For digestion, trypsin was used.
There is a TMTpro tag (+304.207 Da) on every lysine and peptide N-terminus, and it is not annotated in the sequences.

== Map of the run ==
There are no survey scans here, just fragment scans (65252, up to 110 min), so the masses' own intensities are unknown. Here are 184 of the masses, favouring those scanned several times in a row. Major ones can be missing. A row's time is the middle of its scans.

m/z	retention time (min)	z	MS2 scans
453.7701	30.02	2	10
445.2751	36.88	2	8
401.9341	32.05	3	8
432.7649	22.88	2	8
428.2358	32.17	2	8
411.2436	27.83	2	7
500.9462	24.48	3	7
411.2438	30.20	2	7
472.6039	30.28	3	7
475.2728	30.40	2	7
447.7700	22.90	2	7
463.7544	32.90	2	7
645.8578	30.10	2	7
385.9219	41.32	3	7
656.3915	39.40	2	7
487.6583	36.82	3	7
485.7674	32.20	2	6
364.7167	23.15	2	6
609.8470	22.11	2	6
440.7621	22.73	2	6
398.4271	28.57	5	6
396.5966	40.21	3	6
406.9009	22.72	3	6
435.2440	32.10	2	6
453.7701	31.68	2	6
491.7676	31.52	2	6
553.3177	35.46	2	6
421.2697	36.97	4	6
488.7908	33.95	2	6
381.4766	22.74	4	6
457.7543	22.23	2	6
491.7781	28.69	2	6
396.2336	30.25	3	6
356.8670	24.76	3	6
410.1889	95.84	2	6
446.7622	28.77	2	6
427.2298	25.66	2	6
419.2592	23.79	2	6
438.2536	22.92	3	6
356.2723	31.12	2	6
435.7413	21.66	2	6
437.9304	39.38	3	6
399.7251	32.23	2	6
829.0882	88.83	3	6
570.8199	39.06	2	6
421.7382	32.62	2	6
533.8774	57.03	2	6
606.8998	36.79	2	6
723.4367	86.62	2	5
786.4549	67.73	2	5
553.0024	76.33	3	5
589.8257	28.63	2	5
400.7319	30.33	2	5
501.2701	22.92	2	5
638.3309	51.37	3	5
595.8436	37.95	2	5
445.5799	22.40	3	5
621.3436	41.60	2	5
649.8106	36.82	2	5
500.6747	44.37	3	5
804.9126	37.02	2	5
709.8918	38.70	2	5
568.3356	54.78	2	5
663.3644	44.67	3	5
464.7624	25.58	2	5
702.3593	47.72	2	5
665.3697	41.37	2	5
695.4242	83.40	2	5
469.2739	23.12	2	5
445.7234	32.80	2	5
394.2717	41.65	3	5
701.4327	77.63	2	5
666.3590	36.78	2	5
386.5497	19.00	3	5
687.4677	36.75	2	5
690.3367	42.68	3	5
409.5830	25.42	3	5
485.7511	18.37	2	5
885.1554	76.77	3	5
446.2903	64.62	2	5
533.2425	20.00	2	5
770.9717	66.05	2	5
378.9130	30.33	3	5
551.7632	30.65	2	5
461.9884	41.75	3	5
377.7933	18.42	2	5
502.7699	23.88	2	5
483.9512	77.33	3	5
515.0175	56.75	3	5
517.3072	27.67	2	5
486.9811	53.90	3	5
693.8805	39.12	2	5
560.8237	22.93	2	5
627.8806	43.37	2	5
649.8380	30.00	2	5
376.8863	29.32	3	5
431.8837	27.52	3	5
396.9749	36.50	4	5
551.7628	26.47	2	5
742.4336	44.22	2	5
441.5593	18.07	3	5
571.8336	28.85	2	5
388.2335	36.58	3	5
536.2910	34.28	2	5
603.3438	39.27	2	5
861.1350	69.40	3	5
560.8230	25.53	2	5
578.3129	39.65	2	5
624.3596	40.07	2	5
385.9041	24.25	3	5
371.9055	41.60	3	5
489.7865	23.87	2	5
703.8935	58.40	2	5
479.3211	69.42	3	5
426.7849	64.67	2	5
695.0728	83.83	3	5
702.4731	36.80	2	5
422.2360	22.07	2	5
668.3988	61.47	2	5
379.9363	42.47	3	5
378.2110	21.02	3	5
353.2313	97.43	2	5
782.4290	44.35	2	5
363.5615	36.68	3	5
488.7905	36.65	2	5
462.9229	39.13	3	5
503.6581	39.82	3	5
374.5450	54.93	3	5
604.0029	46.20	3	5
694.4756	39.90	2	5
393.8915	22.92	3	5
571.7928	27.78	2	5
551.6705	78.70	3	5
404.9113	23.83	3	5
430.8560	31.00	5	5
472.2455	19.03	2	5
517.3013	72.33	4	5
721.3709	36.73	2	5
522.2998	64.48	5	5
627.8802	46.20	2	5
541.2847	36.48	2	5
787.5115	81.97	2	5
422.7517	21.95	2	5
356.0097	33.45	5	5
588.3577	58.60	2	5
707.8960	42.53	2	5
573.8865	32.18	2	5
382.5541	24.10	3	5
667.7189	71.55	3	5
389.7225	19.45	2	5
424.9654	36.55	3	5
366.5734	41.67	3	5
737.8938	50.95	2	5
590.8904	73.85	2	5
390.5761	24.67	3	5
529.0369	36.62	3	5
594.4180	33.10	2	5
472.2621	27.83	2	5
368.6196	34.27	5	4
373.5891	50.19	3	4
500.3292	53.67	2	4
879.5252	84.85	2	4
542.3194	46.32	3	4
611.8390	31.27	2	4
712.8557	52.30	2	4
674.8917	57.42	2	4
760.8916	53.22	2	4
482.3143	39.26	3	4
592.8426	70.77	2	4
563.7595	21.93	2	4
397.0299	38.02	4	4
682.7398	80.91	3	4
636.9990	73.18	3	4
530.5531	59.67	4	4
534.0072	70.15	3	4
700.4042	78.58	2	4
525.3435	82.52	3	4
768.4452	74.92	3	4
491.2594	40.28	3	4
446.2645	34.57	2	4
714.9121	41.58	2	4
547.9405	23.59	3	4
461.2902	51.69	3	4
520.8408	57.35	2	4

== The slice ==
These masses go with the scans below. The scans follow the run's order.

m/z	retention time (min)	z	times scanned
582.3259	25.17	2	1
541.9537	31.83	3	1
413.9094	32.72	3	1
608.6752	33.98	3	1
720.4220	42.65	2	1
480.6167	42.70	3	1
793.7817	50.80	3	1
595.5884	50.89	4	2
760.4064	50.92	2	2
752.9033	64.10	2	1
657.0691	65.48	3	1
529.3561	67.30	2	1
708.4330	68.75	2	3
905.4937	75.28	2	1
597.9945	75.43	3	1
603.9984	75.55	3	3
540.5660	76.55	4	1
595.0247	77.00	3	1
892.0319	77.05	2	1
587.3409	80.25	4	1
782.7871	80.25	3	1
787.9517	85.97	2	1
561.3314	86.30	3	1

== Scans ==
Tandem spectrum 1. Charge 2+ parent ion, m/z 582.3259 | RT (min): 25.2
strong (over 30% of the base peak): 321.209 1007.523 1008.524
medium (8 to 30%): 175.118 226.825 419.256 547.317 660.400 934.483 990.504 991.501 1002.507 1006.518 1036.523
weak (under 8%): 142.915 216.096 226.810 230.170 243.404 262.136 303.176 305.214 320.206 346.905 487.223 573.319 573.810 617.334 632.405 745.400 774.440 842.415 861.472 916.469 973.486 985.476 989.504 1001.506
Candidates:
1. NQLNSQR: confident, 99%
Marked peaks:
175.118  y1
303.176  y2
305.214  intact tag
419.256  b1
487.223  y4-17
547.317  b2
573.319  precursor-18^2+
573.810  precursor-17^2+
617.334  y5
632.405  a3
660.400  b3
745.400  y6
774.440  b4
861.472  b5

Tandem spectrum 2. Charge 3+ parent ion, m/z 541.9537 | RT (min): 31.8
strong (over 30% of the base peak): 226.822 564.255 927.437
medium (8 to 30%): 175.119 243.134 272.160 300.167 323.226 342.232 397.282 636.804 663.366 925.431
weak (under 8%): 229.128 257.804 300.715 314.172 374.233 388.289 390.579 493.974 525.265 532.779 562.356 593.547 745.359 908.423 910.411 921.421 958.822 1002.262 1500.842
Candidates: unidentified

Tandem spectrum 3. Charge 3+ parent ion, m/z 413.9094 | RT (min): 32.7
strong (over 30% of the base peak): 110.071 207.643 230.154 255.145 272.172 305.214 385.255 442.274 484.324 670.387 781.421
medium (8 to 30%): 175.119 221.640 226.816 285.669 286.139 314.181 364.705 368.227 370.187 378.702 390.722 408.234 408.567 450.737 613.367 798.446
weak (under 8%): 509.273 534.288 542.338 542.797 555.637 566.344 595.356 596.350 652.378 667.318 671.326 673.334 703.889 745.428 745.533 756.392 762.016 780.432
Candidates:
1. HQGEVLPR: confident, 99%
Marked peaks:
110.071  imm. H
175.119  y1
221.640  b1^2+
255.145  y2-17
272.172  y2
285.669  b2^2+
286.139  internal GEV
305.214  intact tag
314.181  b3^2+
368.227  y3-17
370.187  b4-17^2+
378.702  b4^2+
385.255  y3
390.722  y7-18^2+
408.234  precursor-17^3+
442.274  b1
484.324  y4
542.338  a2
595.356  y5-18
613.367  y5
652.378  y6-18
670.387  y6
756.392  b4
780.432  y7-18
781.421  y7-17
798.446  y7

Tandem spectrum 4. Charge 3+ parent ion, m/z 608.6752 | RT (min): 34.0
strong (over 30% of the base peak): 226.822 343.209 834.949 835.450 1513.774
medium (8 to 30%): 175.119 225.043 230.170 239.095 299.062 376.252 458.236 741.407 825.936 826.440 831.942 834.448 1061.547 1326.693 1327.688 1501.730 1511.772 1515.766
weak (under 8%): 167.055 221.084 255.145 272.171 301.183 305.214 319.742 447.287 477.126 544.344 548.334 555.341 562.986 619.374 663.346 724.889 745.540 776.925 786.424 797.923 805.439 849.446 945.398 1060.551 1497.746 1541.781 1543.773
Candidates:
1. AATAGEKEDAPR: confident, 99%
Marked peaks:
175.119  y1
255.145  y2-17
272.171  y2
305.214  intact tag
343.209  y3
376.252  b1
447.287  b2
458.236  y4
548.334  b3
619.374  b4
724.889  y11^2+
741.407  b9^2+
776.925  b10^2+
805.439  b6

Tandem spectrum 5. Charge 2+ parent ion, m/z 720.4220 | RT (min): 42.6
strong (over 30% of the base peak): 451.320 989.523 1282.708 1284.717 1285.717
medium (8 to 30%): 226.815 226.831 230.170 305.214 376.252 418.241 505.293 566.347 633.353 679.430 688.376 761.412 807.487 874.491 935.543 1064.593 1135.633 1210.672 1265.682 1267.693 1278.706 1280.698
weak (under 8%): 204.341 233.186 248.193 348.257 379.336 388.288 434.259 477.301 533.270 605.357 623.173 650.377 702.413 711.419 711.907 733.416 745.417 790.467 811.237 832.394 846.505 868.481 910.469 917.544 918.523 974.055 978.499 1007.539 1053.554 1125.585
Candidates:
1. AEQQLDK: confident, 99%
Marked peaks:
305.214  intact tag
348.257  a1
376.252  b1
451.320  y1
477.301  a2
505.293  b2
566.347  y2
605.357  a3
633.353  b3
679.430  y3
711.419  precursor-18^2+
711.907  precursor-17^2+
733.416  a4
761.412  b4
790.467  y4-17
807.487  y4
846.505  a5
874.491  b5
917.544  y5-18
918.523  y5-17
935.543  y5
989.523  b6
1064.593  y6

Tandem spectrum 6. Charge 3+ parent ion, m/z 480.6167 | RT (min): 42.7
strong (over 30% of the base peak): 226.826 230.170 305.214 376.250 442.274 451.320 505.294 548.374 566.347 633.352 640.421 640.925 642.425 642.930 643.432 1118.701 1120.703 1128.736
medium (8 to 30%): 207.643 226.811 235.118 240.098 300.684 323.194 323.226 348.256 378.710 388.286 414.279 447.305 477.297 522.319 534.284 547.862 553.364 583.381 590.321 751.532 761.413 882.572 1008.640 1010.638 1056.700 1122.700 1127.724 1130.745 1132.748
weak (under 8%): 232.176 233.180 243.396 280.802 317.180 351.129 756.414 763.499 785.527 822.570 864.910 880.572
The same neutral mass as scan 5, in a different charge state and at about the same time. Shared peaks include scan 5's b1, b2, b3, b4, y1 and y2.
Candidates:
1. AEQQLDK: confident, 99%
Marked peaks:
305.214  intact tag
348.256  a1
376.250  b1
451.320  y1
477.297  a2
505.294  b2
566.347  y2
633.352  b3
761.413  b4

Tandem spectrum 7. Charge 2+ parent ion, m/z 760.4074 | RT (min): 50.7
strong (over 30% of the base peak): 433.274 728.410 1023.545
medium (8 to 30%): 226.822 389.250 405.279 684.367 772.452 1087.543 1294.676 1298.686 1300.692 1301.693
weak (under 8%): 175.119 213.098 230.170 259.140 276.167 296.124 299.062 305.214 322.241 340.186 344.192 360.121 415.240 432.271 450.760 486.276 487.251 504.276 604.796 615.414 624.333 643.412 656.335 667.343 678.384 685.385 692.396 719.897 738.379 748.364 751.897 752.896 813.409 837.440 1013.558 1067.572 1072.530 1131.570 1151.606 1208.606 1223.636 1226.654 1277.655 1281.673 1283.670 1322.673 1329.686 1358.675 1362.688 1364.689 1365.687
Candidates:
1. QPLEPM[+15.9949]DITR: confident, 99%
Marked peaks:
175.119  y1
259.140  y2-17
276.167  y2
305.214  intact tag
340.186  internal PLE
360.121  internal PM[+15.9949]D
389.250  y3
405.279  a1
433.274  b1
487.251  y4-17
504.276  y4
615.414  a3
643.412  b3
684.367  y6-64
728.410  precursor-64^2+
748.364  y6
751.897  precursor-17^2+
772.452  b4
813.409  y7-64
1023.545  y9-64
1067.572  b7-64
1087.543  y9
1131.570  b7
1226.654  b8-18

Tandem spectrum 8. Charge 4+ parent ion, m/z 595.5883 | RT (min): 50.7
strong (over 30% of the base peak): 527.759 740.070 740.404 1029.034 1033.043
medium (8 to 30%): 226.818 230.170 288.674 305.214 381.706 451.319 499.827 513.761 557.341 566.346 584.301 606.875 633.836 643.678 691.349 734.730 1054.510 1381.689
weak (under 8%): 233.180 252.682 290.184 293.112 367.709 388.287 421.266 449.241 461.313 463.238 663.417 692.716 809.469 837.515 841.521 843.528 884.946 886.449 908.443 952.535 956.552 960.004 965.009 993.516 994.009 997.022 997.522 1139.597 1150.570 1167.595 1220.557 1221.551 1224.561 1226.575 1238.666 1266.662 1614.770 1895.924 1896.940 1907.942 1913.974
Candidates:
1. RDGEYEIVDKDK: confident, 99%
Marked peaks:
288.674  b2^2+
293.112  internal EY
305.214  intact tag
381.706  b4^2+
451.319  y1
461.313  b1
463.238  b5^2+
499.827  y3^2+
527.759  b6^2+
557.341  y4^2+
566.346  y2
584.301  b7^2+
606.875  y5^2+
633.836  b8^2+
643.678  b11^3+
663.417  y6^2+
691.349  b9^2+
809.469  y8^2+
908.443  b5-17
965.009  b11^2+
1054.510  b6
1139.597  a7
1150.570  b7-17
1167.595  b7
1238.666  a8
1266.662  b8
1381.689  b9

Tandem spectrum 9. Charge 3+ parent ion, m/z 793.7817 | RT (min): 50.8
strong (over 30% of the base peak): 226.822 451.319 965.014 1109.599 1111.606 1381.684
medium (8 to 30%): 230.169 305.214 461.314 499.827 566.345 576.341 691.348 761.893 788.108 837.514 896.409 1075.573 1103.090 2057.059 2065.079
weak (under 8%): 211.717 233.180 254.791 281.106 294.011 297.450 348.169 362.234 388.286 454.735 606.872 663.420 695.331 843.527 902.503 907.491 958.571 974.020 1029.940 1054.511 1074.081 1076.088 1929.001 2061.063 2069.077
The same neutral mass as scan 8, in a different charge state and at about the same time. The peaks in common include scan 8's b9, b9^2+, b11^2+, y1, y2, y3^2+, y5^2+ and y6^2+.
Candidates:
1. RDGEYEIVDKDK: confident, 99%
Marked peaks:
305.214  intact tag
451.319  y1
461.314  b1
499.827  y3^2+
566.345  y2
576.341  b2
606.872  y5^2+
663.420  y6^2+
691.348  b9^2+
788.108  precursor-17^3+
902.503  y10^2+
907.491  b10^2+
965.014  b11^2+
1054.511  b6
1381.684  b9
1929.001  b11

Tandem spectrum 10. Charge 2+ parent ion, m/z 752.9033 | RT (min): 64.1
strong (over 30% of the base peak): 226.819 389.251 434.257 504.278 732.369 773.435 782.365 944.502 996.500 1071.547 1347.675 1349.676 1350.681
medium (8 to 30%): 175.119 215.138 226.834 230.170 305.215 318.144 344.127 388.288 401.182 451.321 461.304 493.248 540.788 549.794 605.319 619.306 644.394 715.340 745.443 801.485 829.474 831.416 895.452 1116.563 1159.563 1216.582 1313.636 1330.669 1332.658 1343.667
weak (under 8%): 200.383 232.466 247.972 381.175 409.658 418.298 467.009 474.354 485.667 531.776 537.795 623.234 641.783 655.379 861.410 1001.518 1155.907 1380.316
Against scan 7, this peptide measures about 15.01 Da lighter. The peaks in common include scan 7's y1, y3 and y4. Moved by the same mass: scan 7's b7 to 1116.563.
Candidates:
1. Q[+0.9840]PLEPMDITR: confident, 99%
Marked peaks:
175.119  y1
305.215  intact tag
344.127  internal PMD
389.251  y3
434.257  b1
504.278  y4
644.394  b3
715.340  y6-17
732.369  y6
745.443  a4
773.435  b4
861.410  y7
1001.518  b6
1071.547  y9
1116.563  b7

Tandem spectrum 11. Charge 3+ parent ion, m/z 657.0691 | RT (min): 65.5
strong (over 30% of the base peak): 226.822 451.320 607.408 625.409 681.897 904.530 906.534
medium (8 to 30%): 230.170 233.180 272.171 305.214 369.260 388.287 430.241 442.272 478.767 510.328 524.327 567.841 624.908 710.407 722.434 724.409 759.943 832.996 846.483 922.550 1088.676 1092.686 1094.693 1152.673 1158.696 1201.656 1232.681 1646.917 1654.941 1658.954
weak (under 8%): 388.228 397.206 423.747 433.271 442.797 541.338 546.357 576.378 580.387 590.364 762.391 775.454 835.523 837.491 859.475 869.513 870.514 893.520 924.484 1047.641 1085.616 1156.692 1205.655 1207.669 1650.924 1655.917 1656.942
Candidates:
1. KFYSIDGVK: confident, 99%
Marked peaks:
305.214  intact tag
369.260  b1^2+
442.797  b2^2+
451.320  y1
524.327  b3^2+
567.841  b4^2+
607.408  y3
681.897  b6^2+
710.407  b7^2+
722.434  y4
759.943  b8^2+
835.523  y5
922.550  y6
1047.641  b3
1085.616  y7
1232.681  y8

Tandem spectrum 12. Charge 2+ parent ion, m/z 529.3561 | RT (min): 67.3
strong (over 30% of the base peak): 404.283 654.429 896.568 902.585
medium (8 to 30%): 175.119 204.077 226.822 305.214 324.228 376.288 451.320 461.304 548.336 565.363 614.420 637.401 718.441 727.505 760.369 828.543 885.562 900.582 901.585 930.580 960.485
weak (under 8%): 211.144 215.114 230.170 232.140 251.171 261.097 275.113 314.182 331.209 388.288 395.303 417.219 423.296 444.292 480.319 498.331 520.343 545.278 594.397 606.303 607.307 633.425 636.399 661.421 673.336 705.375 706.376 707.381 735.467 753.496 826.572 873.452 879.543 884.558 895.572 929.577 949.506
Candidates:
1. VPLIVGR: confident, 98%
Marked peaks:
175.119  y1
215.114  y2-17
232.140  y2
305.214  intact tag
314.182  y3-17
324.228  internal PLI
331.209  y3
376.288  a1
404.283  b1
423.296  internal PLIV
444.292  y4
480.319  internal PLIVG
614.420  b3
637.401  y6-17
654.429  y6
727.505  b4
826.572  b5

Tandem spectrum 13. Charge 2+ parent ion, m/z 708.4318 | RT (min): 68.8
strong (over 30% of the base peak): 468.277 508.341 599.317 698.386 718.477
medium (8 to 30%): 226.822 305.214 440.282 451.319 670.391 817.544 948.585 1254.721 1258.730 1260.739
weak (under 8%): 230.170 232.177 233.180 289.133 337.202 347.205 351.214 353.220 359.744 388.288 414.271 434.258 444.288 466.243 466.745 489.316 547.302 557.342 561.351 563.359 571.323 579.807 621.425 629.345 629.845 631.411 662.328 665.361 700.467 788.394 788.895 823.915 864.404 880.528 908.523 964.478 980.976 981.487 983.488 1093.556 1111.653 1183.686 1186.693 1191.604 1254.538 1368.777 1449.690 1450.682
Candidates:
1. YMVPIGK: confident, 99%
Marked peaks:
305.214  intact tag
359.744  y4^2+
440.282  a1
451.319  y1
468.277  b1
508.341  y2
571.323  a2
599.317  b2
621.425  y3
670.391  a3
698.386  b3
700.467  y4-18
718.477  y4
817.544  y5
880.528  a5
908.523  b5
948.585  y6

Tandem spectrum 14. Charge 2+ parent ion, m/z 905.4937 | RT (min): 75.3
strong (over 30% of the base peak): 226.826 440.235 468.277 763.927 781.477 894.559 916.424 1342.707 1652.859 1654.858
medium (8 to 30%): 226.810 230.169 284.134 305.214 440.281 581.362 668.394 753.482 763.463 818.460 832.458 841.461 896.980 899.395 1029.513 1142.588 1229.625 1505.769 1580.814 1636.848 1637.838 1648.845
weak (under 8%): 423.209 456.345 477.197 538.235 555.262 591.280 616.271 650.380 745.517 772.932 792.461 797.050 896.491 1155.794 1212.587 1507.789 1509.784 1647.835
Candidates:
1. YLSLLPYTDRHQ: confident, 99%
Marked peaks:
284.134  y2
305.214  intact tag
423.209  y3-17
440.235  y3
440.281  a1
468.277  b1
477.197  internal PYTD
538.235  y4-17
555.262  y4
581.362  b2
650.380  b3-18
668.394  b3
753.482  a4
763.463  b4-18
763.927  b10^2+
781.477  b4
832.458  b11^2+
894.559  b5
896.491  precursor-18^2+
896.980  precursor-17^2+
899.395  y7-17
916.424  y7
1029.513  y8
1142.588  y9
1212.587  y10-17
1229.625  y10
1342.707  y11

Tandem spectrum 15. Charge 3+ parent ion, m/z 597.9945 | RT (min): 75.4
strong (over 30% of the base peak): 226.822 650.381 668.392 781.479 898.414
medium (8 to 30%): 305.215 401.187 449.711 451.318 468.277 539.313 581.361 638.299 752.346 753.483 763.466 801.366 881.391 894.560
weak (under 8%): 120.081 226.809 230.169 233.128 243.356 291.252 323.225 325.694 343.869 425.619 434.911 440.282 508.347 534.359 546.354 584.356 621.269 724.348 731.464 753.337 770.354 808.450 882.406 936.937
Compared with scan 14, the neutral mass is about 18.01 Da lighter. The peaks in common include that scan's b1, b2, b3, b4 and b5. Moved by the same mass: that scan's y7 to 898.414.
Candidates:
1. YLSLLPYTD[-18.0106]RHQ: tentative, 50%
2. YLSLLPYT[-18.0106]DRHQ: doubtful, 35%
These differ only in where the modification sits.
Marked peaks (first sequence):
305.215  intact tag
401.187  y6^2+
440.282  a1
449.711  y7^2+
468.277  b1
581.361  b2
621.269  y5-17
638.299  y5
650.381  b3-18
668.392  b3
752.346  internal PYTD[-18.0106]RH
753.483  a4
763.466  b4-18
781.479  b4
801.366  y6
881.391  y7-17
894.560  b5
898.414  y7

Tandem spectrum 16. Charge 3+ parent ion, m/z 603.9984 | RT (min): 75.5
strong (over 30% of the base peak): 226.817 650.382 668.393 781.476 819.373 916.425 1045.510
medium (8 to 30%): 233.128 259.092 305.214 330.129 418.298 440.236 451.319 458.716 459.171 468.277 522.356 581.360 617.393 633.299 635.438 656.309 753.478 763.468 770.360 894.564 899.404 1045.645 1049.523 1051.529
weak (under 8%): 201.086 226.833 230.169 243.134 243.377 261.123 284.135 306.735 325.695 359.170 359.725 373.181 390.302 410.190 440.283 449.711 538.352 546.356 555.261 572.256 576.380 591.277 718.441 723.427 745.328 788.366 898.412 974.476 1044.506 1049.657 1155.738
The same neutral mass as scan 14, in a different charge state and at about the same time. Recurring here: that scan's b2, b3, b4, b5, y2, y3, y4 and y7.
Candidates:
1. YLSLLPYTDRHQ: confident, 99%
Marked peaks:
233.128  internal PY-28
261.123  internal PY
284.135  y2
305.214  intact tag
373.181  internal TDR
410.190  y6^2+
440.236  y3
440.283  a1
449.711  y7-18^2+
458.716  y7^2+
468.277  b1
555.261  y4
581.360  b2
633.299  internal PYTDR
650.382  b3-18
656.309  y5
668.393  b3
753.478  a4
763.468  b4-18
770.360  internal PYTDRH
781.476  b4
819.373  y6
894.564  b5
898.412  y7-18
899.404  y7-17
916.425  y7

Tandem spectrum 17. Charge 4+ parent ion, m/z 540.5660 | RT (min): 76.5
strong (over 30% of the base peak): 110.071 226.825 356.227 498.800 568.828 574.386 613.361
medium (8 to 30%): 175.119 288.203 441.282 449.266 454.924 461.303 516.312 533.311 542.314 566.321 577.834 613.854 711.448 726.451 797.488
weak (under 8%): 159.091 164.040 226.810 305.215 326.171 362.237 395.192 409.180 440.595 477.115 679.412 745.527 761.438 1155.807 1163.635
Candidates:
1. GVIHWVSAAHALPVEIR: confident, 99%
Marked peaks:
110.071  imm. H
159.091  imm. W
175.119  y1
288.203  y2
305.215  intact tag
326.171  internal PVE
356.227  b4^2+
362.237  b1
449.266  b5^2+
454.924  b10^3+
461.303  b2
498.800  b6^2+
516.312  y4
533.311  b7-18^2+
542.314  b7^2+
568.828  b8-18^2+
574.386  b3
577.834  b8^2+
613.361  y5
711.448  b4
726.451  y6
797.488  y7

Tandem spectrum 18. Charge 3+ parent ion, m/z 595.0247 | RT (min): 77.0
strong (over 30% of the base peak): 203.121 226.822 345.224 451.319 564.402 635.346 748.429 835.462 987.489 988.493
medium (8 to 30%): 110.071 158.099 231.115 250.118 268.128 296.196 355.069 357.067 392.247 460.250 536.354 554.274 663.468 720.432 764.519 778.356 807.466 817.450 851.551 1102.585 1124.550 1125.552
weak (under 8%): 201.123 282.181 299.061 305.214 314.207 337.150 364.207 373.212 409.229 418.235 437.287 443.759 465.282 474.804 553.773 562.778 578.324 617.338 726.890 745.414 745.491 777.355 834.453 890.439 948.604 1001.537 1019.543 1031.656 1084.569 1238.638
Candidates:
1. SWGLSPSTVIK: confident, 99%
Marked peaks:
201.123  internal LS
296.196  internal TVI-18
305.214  intact tag
314.207  internal TVI
392.247  b1
451.319  y1
474.804  y6^2+
564.402  y2
578.324  b2
617.338  b3-18
635.346  b3
663.468  y3
720.432  a4
748.429  b4
764.519  y4
807.466  a5
817.450  b5-18
835.462  b5
851.551  y5
948.604  y6
1001.537  b7-18
1019.543  b7
1102.585  b8-18

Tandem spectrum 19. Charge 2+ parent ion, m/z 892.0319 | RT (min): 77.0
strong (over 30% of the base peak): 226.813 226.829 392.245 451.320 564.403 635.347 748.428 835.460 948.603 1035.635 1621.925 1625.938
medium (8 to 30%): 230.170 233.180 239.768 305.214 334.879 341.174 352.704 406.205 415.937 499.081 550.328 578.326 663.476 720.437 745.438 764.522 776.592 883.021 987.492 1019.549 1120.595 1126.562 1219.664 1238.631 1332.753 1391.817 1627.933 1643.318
The same neutral mass as scan 18, at another charge and at about the same time. Recurring here: that scan's b4, b5, b7, y1, y2, y3, y4 and y6.
Candidates:
1. SWGLSPSTVIK: confident, 99%
Marked peaks:
305.214  intact tag
392.245  b1
451.320  y1
550.328  a2
564.403  y2
578.326  b2
635.347  b3
663.476  y3
720.437  a4
748.428  b4
764.522  y4
835.460  b5
883.021  precursor-18^2+
948.603  y6
1019.549  b7
1035.635  y7
1120.595  b8
1219.664  b9
1332.753  b10
1391.817  y10

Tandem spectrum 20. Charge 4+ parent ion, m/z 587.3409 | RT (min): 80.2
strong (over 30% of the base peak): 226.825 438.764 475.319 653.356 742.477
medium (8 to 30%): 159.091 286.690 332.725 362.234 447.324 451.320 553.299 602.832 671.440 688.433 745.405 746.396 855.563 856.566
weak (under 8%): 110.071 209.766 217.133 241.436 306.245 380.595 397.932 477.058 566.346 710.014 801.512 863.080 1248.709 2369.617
Candidates:
1. GIPVALWTVNDPDRGK: confident, 99%
Marked peaks:
159.091  imm. W
332.725  y3^2+
362.234  b1
438.764  y5^2+
447.324  a2
451.320  y1
475.319  b2
553.299  y7^2+
602.832  y8^2+
653.356  y9^2+
671.440  b4
742.477  b5
746.396  y10^2+
855.563  b6
856.566  b6 M+1

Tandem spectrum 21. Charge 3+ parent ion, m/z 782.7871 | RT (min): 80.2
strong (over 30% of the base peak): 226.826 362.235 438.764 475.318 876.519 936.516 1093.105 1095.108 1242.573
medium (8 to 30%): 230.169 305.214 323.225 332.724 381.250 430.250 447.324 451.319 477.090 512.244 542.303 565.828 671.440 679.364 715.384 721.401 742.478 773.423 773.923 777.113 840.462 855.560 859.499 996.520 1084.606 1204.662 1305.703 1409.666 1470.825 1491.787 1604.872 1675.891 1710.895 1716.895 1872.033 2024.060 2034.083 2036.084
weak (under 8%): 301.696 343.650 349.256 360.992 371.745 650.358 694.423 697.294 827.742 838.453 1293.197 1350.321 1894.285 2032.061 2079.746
Same neutral mass as scan 20, in a different charge state and at about the same time. Shared peaks include scan 20's b1, b2, b4, b5, b6, y1, y3^2+ and y5^2+.
Candidates:
1. GIPVALWTVNDPDRGK: confident, 99%
Marked peaks:
305.214  intact tag
332.724  y3^2+
362.235  b1
381.250  internal IPVA
430.250  y5-17^2+
438.764  y5^2+
447.324  a2
451.319  y1
475.318  b2
671.440  b4
742.478  b5
777.113  precursor-17^3+
838.453  y12^2+
855.560  b6
859.499  y5-17
876.519  y5
936.516  y14^2+
1204.662  y8
1305.703  y9
1470.825  b11
1491.787  y10
1604.872  y11
1675.891  y12
1872.033  y14

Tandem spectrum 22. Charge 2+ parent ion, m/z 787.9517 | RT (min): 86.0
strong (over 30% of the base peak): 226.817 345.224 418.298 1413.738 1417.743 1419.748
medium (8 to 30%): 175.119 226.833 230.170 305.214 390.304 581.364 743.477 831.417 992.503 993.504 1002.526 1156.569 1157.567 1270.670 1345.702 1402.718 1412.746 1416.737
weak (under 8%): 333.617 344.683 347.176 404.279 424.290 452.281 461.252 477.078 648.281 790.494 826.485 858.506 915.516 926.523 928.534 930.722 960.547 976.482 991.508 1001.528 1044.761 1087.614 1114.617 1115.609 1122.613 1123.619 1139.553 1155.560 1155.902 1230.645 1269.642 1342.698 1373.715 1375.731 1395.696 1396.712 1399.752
Candidates:
1. FYTDLGLLTAR selected as M+1: leaning, 75%
Marked peaks:
175.119  y1
305.214  intact tag
424.290  a1
452.281  b1
743.477  y7
831.417  b4
858.506  y8
1001.528  b6
1002.526  b6 M+1
1114.617  b7
1122.613  y10
1123.619  y10 M+1

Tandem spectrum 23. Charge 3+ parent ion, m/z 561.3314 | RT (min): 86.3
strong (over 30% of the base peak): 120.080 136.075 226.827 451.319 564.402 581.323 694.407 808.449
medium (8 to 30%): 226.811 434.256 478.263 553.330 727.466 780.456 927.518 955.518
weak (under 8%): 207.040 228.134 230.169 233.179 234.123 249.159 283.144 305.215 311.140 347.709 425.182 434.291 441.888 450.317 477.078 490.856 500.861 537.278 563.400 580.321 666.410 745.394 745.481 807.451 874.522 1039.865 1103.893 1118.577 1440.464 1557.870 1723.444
Candidates:
1. EFINFYLK: confident, 99%
Marked peaks:
120.080  imm. F
136.075  imm. Y
228.134  internal IN
283.144  internal FY-28
305.215  intact tag
311.140  internal FY
425.182  internal NFY
434.256  b1
434.291  y1-17
451.319  y1
553.330  a2
564.402  y2
581.323  b2
666.410  a3
694.407  b3
727.466  y3
780.456  a4
808.449  b4
927.518  a5
955.518  b5
1118.577  b6

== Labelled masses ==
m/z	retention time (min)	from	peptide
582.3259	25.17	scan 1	NQLNSQR
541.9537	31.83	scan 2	unassigned
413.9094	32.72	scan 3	HQGEVLPR
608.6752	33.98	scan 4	AATAGEKEDAPR
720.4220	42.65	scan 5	AEQQLDK
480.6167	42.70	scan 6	AEQQLDK
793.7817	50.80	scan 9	RDGEYEIVDKDK
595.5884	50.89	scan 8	RDGEYEIVDKDK
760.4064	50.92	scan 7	QPLEPM[+15.9949]DITR
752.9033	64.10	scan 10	Q[+0.9840]PLEPMDITR
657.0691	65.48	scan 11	KFYSIDGVK
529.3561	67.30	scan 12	VPLIVGR
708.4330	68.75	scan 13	YMVPIGK
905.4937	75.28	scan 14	YLSLLPYTDRHQ
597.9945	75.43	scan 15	YLSLLPYTD[-18.0106]RHQ (site uncertain)
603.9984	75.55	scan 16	YLSLLPYTDRHQ
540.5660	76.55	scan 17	GVIHWVSAAHALPVEIR
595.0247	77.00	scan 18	SWGLSPSTVIK
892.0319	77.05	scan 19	SWGLSPSTVIK
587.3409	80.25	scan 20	GIPVALWTVNDPDRGK
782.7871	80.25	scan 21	GIPVALWTVNDPDRGK
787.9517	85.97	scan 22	FYTDLGLLTAR selected as M+1 (uncertain)
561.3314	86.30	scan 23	EFINFYLK